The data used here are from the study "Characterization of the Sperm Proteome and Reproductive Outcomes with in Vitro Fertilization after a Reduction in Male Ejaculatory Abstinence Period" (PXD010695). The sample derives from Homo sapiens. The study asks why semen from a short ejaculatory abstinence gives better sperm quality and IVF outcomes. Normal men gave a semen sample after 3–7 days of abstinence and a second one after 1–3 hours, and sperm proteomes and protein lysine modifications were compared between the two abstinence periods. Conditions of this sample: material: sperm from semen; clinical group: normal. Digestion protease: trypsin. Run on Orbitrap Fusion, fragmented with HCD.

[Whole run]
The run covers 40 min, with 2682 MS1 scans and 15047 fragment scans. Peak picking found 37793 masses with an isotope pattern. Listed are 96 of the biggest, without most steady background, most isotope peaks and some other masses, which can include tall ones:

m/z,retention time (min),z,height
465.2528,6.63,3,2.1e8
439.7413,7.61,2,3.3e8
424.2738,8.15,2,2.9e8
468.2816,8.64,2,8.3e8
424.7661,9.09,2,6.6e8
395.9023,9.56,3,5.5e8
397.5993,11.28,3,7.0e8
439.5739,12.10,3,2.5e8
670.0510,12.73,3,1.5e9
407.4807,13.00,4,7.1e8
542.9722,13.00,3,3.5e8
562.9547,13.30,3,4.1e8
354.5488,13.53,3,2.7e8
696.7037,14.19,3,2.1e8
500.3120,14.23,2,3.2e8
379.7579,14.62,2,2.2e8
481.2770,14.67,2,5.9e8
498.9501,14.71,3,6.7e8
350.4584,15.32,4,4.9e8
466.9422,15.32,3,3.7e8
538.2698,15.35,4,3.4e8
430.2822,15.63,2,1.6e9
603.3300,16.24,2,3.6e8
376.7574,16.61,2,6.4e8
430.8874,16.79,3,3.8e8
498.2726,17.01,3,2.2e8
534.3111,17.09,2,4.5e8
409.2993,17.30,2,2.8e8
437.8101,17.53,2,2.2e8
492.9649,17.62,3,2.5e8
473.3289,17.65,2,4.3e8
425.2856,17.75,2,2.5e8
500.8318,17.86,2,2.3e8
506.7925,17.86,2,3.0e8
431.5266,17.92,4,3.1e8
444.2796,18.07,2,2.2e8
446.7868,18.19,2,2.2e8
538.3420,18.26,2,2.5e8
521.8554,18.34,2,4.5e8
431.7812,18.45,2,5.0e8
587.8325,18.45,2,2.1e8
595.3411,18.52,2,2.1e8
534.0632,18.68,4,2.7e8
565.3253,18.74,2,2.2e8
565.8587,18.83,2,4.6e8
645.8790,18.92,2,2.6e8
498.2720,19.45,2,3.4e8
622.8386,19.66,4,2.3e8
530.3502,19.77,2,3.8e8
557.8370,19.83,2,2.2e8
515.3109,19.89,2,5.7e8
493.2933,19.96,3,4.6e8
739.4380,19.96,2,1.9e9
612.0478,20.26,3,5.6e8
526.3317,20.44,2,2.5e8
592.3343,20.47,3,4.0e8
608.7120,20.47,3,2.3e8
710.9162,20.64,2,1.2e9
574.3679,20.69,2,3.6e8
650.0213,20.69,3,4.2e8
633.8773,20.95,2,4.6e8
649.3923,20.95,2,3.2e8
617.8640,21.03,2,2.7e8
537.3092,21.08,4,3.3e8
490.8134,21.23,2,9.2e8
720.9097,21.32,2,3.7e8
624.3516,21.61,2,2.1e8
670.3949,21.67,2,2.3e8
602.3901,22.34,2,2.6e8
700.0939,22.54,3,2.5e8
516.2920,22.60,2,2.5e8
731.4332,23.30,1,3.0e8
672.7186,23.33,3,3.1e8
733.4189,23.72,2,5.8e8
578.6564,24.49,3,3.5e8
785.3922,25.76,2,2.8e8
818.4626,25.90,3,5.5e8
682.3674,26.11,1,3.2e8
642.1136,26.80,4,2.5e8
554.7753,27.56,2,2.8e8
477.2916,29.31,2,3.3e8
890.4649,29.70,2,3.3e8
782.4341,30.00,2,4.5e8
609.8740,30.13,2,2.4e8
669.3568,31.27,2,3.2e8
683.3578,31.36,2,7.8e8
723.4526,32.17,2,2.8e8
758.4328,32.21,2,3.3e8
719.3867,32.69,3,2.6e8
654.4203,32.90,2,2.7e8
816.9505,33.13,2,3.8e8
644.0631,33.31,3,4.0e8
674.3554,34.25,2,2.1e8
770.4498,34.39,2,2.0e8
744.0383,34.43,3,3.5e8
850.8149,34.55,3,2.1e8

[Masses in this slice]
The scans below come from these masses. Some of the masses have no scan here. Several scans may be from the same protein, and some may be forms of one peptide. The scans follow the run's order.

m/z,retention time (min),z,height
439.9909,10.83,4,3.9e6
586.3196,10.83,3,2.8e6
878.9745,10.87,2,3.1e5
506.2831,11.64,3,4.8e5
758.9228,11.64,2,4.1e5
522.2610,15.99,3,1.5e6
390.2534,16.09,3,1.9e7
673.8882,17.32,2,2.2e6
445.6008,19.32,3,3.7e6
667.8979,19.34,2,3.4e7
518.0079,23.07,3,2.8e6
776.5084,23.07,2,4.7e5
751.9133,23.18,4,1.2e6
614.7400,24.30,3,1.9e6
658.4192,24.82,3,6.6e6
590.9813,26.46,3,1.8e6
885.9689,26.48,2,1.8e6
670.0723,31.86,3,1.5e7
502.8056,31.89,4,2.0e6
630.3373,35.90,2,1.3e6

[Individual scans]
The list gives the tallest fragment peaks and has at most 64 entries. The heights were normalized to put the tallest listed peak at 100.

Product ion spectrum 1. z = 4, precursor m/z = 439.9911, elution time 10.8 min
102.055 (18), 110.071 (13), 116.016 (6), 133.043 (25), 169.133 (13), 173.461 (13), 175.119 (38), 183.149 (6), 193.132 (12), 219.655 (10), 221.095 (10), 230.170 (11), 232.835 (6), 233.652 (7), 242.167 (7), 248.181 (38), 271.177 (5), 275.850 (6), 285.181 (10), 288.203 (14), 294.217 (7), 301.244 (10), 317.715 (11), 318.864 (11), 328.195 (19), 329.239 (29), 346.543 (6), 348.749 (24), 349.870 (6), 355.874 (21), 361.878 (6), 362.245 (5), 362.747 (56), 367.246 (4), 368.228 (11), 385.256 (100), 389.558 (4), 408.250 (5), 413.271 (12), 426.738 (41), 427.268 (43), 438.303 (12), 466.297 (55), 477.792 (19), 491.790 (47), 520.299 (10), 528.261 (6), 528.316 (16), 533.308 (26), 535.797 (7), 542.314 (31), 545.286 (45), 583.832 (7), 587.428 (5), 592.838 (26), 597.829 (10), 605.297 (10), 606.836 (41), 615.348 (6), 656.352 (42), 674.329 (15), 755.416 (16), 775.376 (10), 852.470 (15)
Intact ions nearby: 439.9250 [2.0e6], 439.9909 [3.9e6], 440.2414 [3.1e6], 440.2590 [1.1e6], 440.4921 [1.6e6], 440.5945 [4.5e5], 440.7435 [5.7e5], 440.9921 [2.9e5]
Peak identities:
175.119: y1 +R
288.203: y2 +L
385.256: y3 +P
193.132: y3++
545.286: y4 +C[+57.0215]
674.329: y5 +E
775.376: y6 +T
587.428: b1 +[+229.1629]-K[+229.1629]
294.217: b1++
362.747: b2++ +H
242.167: b2+++
427.268: b3++ +E
285.181: b3+++
491.790: b4++ +E
328.195: b4+++
542.314: b5++ +T
361.878: b5+++
606.836: b6++ +E
271.177: y2-NH3
367.246: y3-H2O
368.228: y3-NH3
528.261: y4-NH3
533.308: b5-H2O++
597.829: b6-H2O++
102.055: imm. E
110.071: imm. H
133.043: imm. C(cam)
230.170: intact tag
Plausible peptides:
* [+229.1629]-K[+229.1629]HEETEC[+57.0215]PLR	secure

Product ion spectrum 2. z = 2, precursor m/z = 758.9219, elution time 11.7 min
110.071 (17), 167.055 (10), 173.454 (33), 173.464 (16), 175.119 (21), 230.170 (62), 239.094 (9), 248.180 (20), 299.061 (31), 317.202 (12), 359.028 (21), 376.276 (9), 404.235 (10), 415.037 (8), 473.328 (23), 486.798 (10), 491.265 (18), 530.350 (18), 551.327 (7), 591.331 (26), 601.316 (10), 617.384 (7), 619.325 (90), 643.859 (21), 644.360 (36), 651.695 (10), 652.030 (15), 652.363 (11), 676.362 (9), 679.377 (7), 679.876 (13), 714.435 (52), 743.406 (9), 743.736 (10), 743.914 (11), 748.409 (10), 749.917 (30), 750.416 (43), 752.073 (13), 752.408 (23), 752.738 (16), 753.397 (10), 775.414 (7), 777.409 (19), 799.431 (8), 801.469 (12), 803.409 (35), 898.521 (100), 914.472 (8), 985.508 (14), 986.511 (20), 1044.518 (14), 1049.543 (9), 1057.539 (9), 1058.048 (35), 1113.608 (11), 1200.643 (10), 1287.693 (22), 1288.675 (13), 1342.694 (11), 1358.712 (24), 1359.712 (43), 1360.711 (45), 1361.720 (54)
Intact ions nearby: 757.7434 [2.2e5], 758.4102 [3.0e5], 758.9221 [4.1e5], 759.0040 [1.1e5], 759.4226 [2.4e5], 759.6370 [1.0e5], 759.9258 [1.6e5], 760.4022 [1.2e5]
Peak identities:
376.276: y1 +K[+229.1629]
473.328: y2 +P
530.350: y3 +G
617.384: y4 +S
714.435: y5 +P
801.469: y6 +S
898.521: y7 +P
1113.608: y9 +SQ
1200.643: y10 +S
317.202: b1 +[+229.1629]-S
404.235: b2 +S
491.265: b3 +S
619.325: b4 +Q
803.409: b6 +PS
1044.518: b9 +PSG
601.316: b4-H2O
591.331: a4
775.414: a6
749.917: precursor-H2O++
750.416: precursor-NH3++
230.170: intact tag
Plausible peptides:
* [+229.1629]-SSSQPSPSGPK[+229.1629]	secure

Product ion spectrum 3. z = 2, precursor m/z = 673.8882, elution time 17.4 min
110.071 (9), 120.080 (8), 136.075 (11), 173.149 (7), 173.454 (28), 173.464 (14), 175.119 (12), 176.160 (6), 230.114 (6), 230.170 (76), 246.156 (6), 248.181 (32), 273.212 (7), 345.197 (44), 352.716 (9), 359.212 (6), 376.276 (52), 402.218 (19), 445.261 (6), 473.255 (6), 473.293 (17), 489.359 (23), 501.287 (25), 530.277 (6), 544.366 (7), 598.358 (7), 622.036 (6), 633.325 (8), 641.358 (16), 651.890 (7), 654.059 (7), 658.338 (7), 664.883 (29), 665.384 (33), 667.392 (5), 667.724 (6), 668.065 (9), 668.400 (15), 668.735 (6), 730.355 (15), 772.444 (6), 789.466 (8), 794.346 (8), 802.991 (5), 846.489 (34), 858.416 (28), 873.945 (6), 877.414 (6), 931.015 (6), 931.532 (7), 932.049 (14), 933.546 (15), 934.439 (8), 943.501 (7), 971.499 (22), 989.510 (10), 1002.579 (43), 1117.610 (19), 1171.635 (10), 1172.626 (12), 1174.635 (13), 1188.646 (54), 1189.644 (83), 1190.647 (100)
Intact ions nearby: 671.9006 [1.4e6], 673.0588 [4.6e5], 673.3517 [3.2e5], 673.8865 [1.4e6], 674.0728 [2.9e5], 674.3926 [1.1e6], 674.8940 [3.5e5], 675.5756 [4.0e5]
Peak identities:
376.276: y1 +K[+229.1629]
489.359: y2 +L
789.466: y5 +DGQ
846.489: y6 +G
1002.579: y8 +GV
345.197: b1 +[+229.1629]-D
402.218: b2 +G
501.287: b3 +V
730.355: b6 +GDG
858.416: b7 +Q
971.499: b8 +L
772.444: y5-NH3
473.293: a3
943.501: a8
664.883: precursor-H2O++
230.170: intact tag
665.384: precursor-H2O++ iso1
Plausible peptides:
* [+229.1629]-DGVGDGQLK[+229.1629]	secure

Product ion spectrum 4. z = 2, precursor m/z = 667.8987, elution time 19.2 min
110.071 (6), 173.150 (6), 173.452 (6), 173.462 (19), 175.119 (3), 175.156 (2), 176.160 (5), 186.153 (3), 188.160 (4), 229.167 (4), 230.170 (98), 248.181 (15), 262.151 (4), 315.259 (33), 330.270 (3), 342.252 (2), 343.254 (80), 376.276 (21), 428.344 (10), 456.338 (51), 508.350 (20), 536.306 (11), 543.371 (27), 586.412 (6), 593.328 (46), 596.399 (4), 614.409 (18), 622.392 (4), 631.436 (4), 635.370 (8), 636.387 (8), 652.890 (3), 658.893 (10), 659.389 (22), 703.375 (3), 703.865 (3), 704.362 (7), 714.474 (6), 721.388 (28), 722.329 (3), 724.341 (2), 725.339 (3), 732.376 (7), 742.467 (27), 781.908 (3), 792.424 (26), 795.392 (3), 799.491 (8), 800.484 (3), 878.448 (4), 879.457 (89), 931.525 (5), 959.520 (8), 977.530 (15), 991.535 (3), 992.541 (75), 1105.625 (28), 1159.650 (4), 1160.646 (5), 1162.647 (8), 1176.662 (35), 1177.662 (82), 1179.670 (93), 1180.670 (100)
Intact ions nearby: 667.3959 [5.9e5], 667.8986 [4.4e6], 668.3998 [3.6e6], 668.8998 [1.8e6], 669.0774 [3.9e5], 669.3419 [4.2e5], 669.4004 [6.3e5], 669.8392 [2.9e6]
Peak identities:
376.276: y1 +K[+229.1629]
536.306: y2 +C[+57.0215]
593.328: y3 +G
721.388: y4 +Q
792.424: y5 +A
879.457: y6 +S
992.541: y7 +I
343.254: b1 +[+229.1629]-L
456.338: b2 +I
543.371: b3 +S
614.409: b4 +A
742.467: b5 +Q
799.491: b6 +G
959.520: b7 +C[+57.0215]
703.375: y4-H2O
704.362: y4-NH3
596.399: b4-H2O
315.259: a1
428.344: a2
586.412: a4
714.474: a5
931.525: a7
658.893: precursor-H2O++
659.389: precursor-NH3++
230.170: intact tag
Plausible peptides:
* [+229.1629]-LISAQGC[+57.0215]K[+229.1629]	secure

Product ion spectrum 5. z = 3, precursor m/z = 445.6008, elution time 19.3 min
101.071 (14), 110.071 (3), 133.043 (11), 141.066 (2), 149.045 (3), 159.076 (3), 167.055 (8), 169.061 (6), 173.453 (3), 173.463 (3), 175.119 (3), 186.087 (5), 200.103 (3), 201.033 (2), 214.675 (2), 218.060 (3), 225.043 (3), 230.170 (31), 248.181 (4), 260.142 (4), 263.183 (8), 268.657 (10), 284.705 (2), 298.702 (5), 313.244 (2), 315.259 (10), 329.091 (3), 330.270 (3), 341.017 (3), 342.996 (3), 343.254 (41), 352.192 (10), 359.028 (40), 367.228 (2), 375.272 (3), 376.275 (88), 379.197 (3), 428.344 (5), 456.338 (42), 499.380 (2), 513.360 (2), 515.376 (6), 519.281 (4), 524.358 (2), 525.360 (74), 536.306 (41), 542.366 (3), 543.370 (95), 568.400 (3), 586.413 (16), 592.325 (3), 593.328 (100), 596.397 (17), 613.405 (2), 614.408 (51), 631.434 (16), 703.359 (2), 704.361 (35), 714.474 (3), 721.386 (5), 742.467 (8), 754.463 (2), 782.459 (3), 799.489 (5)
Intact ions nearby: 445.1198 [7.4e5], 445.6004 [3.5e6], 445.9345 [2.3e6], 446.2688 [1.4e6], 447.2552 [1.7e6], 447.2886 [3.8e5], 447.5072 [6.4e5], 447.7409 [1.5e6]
Same neutral mass as scan 4, at another charge and at about the same time. Recurring here: that scan's b3, b4, b5, b6, y1, y2, y3 and y4.
Peak identities:
376.275: y1 +K[+229.1629]
536.306: y2 +C[+57.0215]
268.657: y2++
593.328: y3 +G
721.386: y4 +Q
343.254: b1 +[+229.1629]-L
456.338: b2 +I
543.370: b3 +S
614.408: b4 +A
742.467: b5 +Q
799.489: b6 +G
519.281: y2-NH3
260.142: y2-NH3++
704.361: y4-NH3
525.360: b3-H2O
596.397: b4-H2O
782.459: b6-NH3
315.259: a1
428.344: a2
515.376: a3
586.413: a4
714.474: a5
141.066: int SA-H2O
159.076: int SA
186.087: int QG
200.103: int AQ
218.060: int GC[+57.0215]
101.071: imm. Q
133.043: imm. C(cam)
230.170: intact tag
Plausible peptides:
* [+229.1629]-LISAQGC[+57.0215]K[+229.1629]	secure

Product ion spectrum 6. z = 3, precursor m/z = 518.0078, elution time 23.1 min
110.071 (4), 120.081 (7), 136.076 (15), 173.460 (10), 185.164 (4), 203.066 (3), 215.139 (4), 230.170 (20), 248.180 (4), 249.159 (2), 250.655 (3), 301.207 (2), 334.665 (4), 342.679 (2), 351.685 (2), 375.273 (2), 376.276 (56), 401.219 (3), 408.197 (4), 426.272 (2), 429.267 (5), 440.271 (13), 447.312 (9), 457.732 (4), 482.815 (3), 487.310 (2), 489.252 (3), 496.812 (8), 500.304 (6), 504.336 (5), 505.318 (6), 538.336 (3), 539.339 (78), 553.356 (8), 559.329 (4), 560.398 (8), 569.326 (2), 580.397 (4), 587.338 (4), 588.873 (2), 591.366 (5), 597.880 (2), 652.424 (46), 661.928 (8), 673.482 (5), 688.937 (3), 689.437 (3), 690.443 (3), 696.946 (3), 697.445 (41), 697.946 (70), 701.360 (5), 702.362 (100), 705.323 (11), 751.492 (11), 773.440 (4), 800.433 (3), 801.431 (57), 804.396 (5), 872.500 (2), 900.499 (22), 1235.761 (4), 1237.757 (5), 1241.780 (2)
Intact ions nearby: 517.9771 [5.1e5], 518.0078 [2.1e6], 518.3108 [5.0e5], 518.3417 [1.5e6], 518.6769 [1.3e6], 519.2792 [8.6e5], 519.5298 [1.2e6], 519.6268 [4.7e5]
Peak identities:
376.276: y1 +K[+229.1629]
447.312: y2 +A
560.398: y3 +L
673.482: y4 +L
580.397: y6++ +K[+229.1629]E
440.271: b3++ +[+229.1629]-YK[+229.1629]E
496.812: b4++ +L
553.356: b5++ +L
588.873: b6++ +A
136.076: imm. Y
230.170: intact tag
Plausible peptides:
* [+229.1629]-YK[+229.1629]ELLAK[+229.1629]	secure
Probable second peptide in the scan: [+229.1629]-AAGASDVVLYK[+229.1629]/3 at m/z 517.98, with b3 429.267, b4 500.304, y2 539.339, b5 587.338, y3 652.424, b6 702.362, y4 751.492, b7 801.431, b8 900.499

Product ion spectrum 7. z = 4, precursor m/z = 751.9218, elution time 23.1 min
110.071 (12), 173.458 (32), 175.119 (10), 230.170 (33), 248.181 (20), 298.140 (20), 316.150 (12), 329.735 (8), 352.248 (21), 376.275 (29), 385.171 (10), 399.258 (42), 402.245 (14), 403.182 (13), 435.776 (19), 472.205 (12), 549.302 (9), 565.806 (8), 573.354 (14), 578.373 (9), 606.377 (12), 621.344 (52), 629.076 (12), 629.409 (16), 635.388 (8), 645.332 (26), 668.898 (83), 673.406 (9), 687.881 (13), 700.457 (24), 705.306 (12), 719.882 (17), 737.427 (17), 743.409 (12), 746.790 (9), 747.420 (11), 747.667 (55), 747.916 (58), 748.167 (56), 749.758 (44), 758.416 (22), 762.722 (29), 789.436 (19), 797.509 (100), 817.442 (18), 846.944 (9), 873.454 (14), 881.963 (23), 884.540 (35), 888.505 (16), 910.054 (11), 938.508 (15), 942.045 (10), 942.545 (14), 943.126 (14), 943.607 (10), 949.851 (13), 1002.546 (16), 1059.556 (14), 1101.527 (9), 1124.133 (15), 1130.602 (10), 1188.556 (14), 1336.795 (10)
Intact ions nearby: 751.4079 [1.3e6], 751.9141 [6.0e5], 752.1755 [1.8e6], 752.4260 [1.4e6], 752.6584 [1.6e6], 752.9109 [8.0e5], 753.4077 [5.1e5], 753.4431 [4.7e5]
Peak identities:
175.119: y1 +R
402.245: y4 +AGV
645.332: y6 +NE
758.416: y7 +I
1101.527: y10 +NND
1188.556: y11 +S
329.735: b2++ +[+229.1629]-AK[+229.1629]
435.776: b4++ +PD
573.354: b9+++
606.377: b10+++ +V
635.388: b11+++ +S
673.406: b12+++ +N
1124.133: b14++ +ND
749.758: b14+++
1059.556: y17-NH3++
747.420: precursor-H2O++++
747.667: precursor-NH3++++
472.205: int DINE
230.170: intact tag
747.916: precursor-NH3++++ iso1
748.167: precursor-NH3++++ iso2
Plausible peptides:
* [+229.1629]-AK[+229.1629]PDFK[+229.1629]ELTVSNNDINEAGVR	secure

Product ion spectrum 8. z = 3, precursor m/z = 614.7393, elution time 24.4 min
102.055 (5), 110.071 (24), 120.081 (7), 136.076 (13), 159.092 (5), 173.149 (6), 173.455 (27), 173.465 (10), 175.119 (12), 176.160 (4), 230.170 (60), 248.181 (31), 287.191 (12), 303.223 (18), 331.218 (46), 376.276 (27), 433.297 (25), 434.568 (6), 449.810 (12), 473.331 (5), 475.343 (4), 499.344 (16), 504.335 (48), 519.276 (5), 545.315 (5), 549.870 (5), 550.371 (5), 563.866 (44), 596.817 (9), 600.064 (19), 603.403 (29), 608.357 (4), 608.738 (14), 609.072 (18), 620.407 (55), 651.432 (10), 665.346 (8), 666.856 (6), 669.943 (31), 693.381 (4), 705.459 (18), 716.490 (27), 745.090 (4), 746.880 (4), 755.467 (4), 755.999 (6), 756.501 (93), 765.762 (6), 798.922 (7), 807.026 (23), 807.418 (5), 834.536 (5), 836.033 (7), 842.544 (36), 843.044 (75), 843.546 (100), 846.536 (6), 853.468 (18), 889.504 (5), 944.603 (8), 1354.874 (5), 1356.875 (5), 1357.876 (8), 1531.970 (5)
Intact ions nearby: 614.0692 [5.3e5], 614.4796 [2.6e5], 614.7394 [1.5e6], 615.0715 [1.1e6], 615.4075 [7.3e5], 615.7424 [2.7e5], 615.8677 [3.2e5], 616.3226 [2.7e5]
Peak identities:
376.276: y1 +K[+229.1629]
433.297: y2 +G
504.335: y3 +A
603.403: y4 +V
716.490: y5 +L
944.603: y7 +VE
651.432: y8++ +K[+229.1629]
756.501: y10++ +PI
331.218: b1 +[+229.1629]-T
449.810: b4++ +PIK[+229.1629]
499.344: b5++ +V
563.866: b6++ +E
620.407: b7++ +L
669.943: b8++ +V
705.459: b9++ +A
303.223: a1
608.738: precursor-H2O+++
102.055: imm. E
230.170: intact tag
609.072: precursor-H2O+++ iso1
Plausible peptides:
* [+229.1629]-TPIK[+229.1629]VELVAGK[+229.1629]	secure

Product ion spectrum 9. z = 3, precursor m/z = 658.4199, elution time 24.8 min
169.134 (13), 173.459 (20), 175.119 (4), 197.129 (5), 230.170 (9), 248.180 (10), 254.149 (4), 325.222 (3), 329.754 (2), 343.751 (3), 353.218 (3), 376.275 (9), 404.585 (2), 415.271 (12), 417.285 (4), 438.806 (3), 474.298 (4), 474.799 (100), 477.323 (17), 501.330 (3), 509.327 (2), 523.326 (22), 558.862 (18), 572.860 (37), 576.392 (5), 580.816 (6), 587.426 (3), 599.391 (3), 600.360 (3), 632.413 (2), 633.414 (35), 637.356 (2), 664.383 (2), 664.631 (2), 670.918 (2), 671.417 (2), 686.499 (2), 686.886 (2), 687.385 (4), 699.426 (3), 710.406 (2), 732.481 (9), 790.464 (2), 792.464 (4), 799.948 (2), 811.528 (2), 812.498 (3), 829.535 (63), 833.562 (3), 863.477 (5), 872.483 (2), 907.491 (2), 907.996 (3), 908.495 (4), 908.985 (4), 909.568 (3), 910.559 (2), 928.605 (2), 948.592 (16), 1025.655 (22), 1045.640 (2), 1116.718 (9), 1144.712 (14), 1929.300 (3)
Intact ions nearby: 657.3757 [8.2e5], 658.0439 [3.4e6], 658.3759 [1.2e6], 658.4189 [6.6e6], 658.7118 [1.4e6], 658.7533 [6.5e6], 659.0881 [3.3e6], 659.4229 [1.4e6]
Peak identities:
376.275: y1 +K[+229.1629]
477.323: y2 +T
576.392: y3 +V
633.414: y4 +G
732.481: y5 +V
829.535: y6 +P
415.271: y6++
928.605: y7 +V
1025.655: y8 +P
587.426: b1 +[+229.1629]-K[+229.1629]
686.499: b2 +V
343.751: b2++
833.562: b3 +F
417.285: b3++
948.592: b4 +D
474.799: b4++
1045.640: b5 +P
523.326: b5++
1144.712: b6 +V
572.860: b6++
670.918: b8++ +PV
699.426: b9++ +G
811.528: y6-H2O
1116.718: a6
169.134: int PV-CO
197.129: int PV
254.149: int PVG
353.218: int VPVG
230.170: intact tag
671.417: b8++ iso1
Plausible peptides:
* [+229.1629]-K[+229.1629]VFDPVPVGVTK[+229.1629]	secure

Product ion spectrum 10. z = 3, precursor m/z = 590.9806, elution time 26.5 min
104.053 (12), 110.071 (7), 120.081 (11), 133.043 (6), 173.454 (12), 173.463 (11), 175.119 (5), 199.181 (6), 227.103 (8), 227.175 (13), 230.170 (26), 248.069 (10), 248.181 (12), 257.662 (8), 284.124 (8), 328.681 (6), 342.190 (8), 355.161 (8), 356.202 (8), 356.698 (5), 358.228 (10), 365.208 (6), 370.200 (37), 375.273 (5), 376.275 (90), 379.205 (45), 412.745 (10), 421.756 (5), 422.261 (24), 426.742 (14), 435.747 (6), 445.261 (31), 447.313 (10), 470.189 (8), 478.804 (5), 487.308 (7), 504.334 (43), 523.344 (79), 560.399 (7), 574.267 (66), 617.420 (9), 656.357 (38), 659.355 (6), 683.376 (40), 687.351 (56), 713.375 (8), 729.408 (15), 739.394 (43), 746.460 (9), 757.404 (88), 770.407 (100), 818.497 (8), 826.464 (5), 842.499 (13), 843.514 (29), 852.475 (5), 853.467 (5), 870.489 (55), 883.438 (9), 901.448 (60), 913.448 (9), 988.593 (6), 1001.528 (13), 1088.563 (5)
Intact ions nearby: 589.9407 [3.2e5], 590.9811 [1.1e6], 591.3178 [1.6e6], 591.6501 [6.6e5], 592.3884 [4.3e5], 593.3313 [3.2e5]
Peak identities:
376.275: y1 +K[+229.1629]
523.344: y2 +F
683.376: y3 +C[+57.0215]
342.190: y3++
770.407: y4 +S
901.448: y5 +M
358.228: b1 +[+229.1629]-Q
445.261: b2 +S
656.357: b4 +PN
757.404: b5 +T
870.489: b6 +L
1001.528: b7 +M
1088.563: b8 +S
883.438: y5-H2O
739.394: b5-H2O
852.475: b6-H2O
853.467: b6-NH3
729.408: a5
842.499: a6
248.069: int SC[+57.0215]
104.053: imm. M
120.081: imm. F
133.043: imm. C(cam)
230.170: intact tag
Plausible peptides:
* [+229.1629]-QSPNTLMSC[+57.0215]FK[+229.1629]	secure

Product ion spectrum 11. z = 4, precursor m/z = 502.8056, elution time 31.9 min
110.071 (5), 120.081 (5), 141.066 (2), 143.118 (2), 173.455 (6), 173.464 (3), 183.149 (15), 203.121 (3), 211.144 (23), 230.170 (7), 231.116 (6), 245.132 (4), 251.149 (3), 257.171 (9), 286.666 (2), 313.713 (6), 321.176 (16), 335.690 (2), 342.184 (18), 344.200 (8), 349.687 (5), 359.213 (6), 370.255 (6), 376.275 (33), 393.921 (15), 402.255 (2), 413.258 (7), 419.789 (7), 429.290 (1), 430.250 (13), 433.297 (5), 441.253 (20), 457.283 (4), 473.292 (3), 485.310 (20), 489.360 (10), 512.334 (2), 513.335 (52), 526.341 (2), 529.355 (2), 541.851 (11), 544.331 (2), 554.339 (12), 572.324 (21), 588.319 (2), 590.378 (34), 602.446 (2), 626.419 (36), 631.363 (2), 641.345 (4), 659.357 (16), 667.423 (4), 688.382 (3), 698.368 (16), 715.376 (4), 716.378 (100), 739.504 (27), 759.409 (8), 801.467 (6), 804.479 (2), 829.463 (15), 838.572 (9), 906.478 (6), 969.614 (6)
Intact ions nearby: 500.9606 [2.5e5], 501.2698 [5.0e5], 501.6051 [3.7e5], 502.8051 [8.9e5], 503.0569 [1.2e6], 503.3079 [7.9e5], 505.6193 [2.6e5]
Peak identities:
376.275: y1 +K[+229.1629]
513.335: y2 +H
257.171: y2++
626.419: y3 +I
313.713: y3++
739.504: y4 +I
370.255: y4++
838.572: y5 +V
419.789: y5++
969.614: y6 +M
485.310: y6++
541.851: y7++ +L
590.378: y8++ +P
393.921: y8+++
413.258: y14++++
359.213: b1 +[+229.1629]-E
430.250: b2 +A
572.324: b4 +AA
659.357: b5 +S
716.378: b6 +G
829.463: b7 +L
641.345: b5-H2O
698.368: b6-H2O
402.255: a2
473.292: a3
544.331: a4
631.363: a5
688.382: a6
801.467: a7
183.149: int LP-CO
203.121: int MV-CO
211.144: int LP
231.116: int MV
245.132: int LM
251.149: int IH
342.184: int PLM
344.200: int LMV
441.253: int PLMV
457.283: int LMVI
554.339: int PLMVI
667.423: int PLMVII
110.071: imm. H
230.170: intact tag
Plausible peptides:
* [+229.1629]-EAAASGLPLMVIIHK[+229.1629]	secure

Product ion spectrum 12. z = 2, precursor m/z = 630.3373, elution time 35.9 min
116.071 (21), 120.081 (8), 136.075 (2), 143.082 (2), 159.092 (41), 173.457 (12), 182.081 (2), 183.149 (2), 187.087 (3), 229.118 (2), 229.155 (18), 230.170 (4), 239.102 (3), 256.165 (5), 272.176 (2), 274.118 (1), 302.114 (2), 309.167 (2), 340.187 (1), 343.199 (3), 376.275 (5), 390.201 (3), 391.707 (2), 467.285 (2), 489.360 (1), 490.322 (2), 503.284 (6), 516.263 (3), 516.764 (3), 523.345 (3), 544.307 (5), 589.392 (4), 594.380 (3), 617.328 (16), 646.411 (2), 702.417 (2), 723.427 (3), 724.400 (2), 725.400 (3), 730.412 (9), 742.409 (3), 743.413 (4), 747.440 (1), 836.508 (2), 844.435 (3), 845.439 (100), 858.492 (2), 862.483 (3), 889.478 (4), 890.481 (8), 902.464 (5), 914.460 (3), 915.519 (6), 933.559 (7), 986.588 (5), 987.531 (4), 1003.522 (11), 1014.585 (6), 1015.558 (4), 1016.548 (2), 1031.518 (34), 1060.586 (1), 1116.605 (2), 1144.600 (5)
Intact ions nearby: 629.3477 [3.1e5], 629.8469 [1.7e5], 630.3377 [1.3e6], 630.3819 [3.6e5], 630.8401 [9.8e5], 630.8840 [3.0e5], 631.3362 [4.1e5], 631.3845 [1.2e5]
Peak identities: none made
Plausible peptides: unknown

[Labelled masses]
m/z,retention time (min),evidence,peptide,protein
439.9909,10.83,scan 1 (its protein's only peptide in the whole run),[+229.1629]-K[+229.1629]HEETEC[+57.0215]PLR,TRAFD1 (rests on one peptide)
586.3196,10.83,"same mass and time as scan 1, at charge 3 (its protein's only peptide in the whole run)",[+229.1629]-K[+229.1629]HEETEC[+57.0215]PLR,TRAFD1 (rests on one peptide)
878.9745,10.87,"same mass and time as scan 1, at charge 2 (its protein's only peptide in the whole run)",[+229.1629]-K[+229.1629]HEETEC[+57.0215]PLR,TRAFD1 (rests on one peptide)
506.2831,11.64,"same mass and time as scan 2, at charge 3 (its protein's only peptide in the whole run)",[+229.1629]-SSSQPSPSGPK[+229.1629],VCY (rests on one peptide)
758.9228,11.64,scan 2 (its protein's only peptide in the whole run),[+229.1629]-SSSQPSPSGPK[+229.1629],VCY (rests on one peptide)
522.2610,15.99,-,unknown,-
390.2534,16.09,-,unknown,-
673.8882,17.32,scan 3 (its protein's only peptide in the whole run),[+229.1629]-DGVGDGQLK[+229.1629],PIWIL1 (rests on one peptide)
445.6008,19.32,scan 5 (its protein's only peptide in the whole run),[+229.1629]-LISAQGC[+57.0215]K[+229.1629],ATP1A4 (rests on one peptide)
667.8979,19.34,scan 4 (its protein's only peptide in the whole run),[+229.1629]-LISAQGC[+57.0215]K[+229.1629],ATP1A4 (rests on one peptide)
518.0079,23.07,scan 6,[+229.1629]-YK[+229.1629]ELLAK[+229.1629],MTMR2
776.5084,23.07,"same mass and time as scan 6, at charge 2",[+229.1629]-YK[+229.1629]ELLAK[+229.1629],MTMR2
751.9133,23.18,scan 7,[+229.1629]-AK[+229.1629]PDFK[+229.1629]ELTVSNNDINEAGVR,RNH1
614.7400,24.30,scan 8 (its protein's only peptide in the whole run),[+229.1629]-TPIK[+229.1629]VELVAGK[+229.1629],CISD3 (rests on one peptide)
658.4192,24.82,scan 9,[+229.1629]-K[+229.1629]VFDPVPVGVTK[+229.1629],DHX9
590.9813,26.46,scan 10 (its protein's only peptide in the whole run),[+229.1629]-QSPNTLMSC[+57.0215]FK[+229.1629],STPG1 (rests on one peptide)
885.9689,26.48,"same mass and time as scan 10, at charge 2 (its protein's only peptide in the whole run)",[+229.1629]-QSPNTLMSC[+57.0215]FK[+229.1629],STPG1 (rests on one peptide)
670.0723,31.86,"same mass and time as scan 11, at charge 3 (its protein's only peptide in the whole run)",[+229.1629]-EAAASGLPLMVIIHK[+229.1629],TXNDC12 (rests on one peptide)
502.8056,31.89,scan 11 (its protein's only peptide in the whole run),[+229.1629]-EAAASGLPLMVIIHK[+229.1629],TXNDC12 (rests on one peptide)
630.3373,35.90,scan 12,unknown,-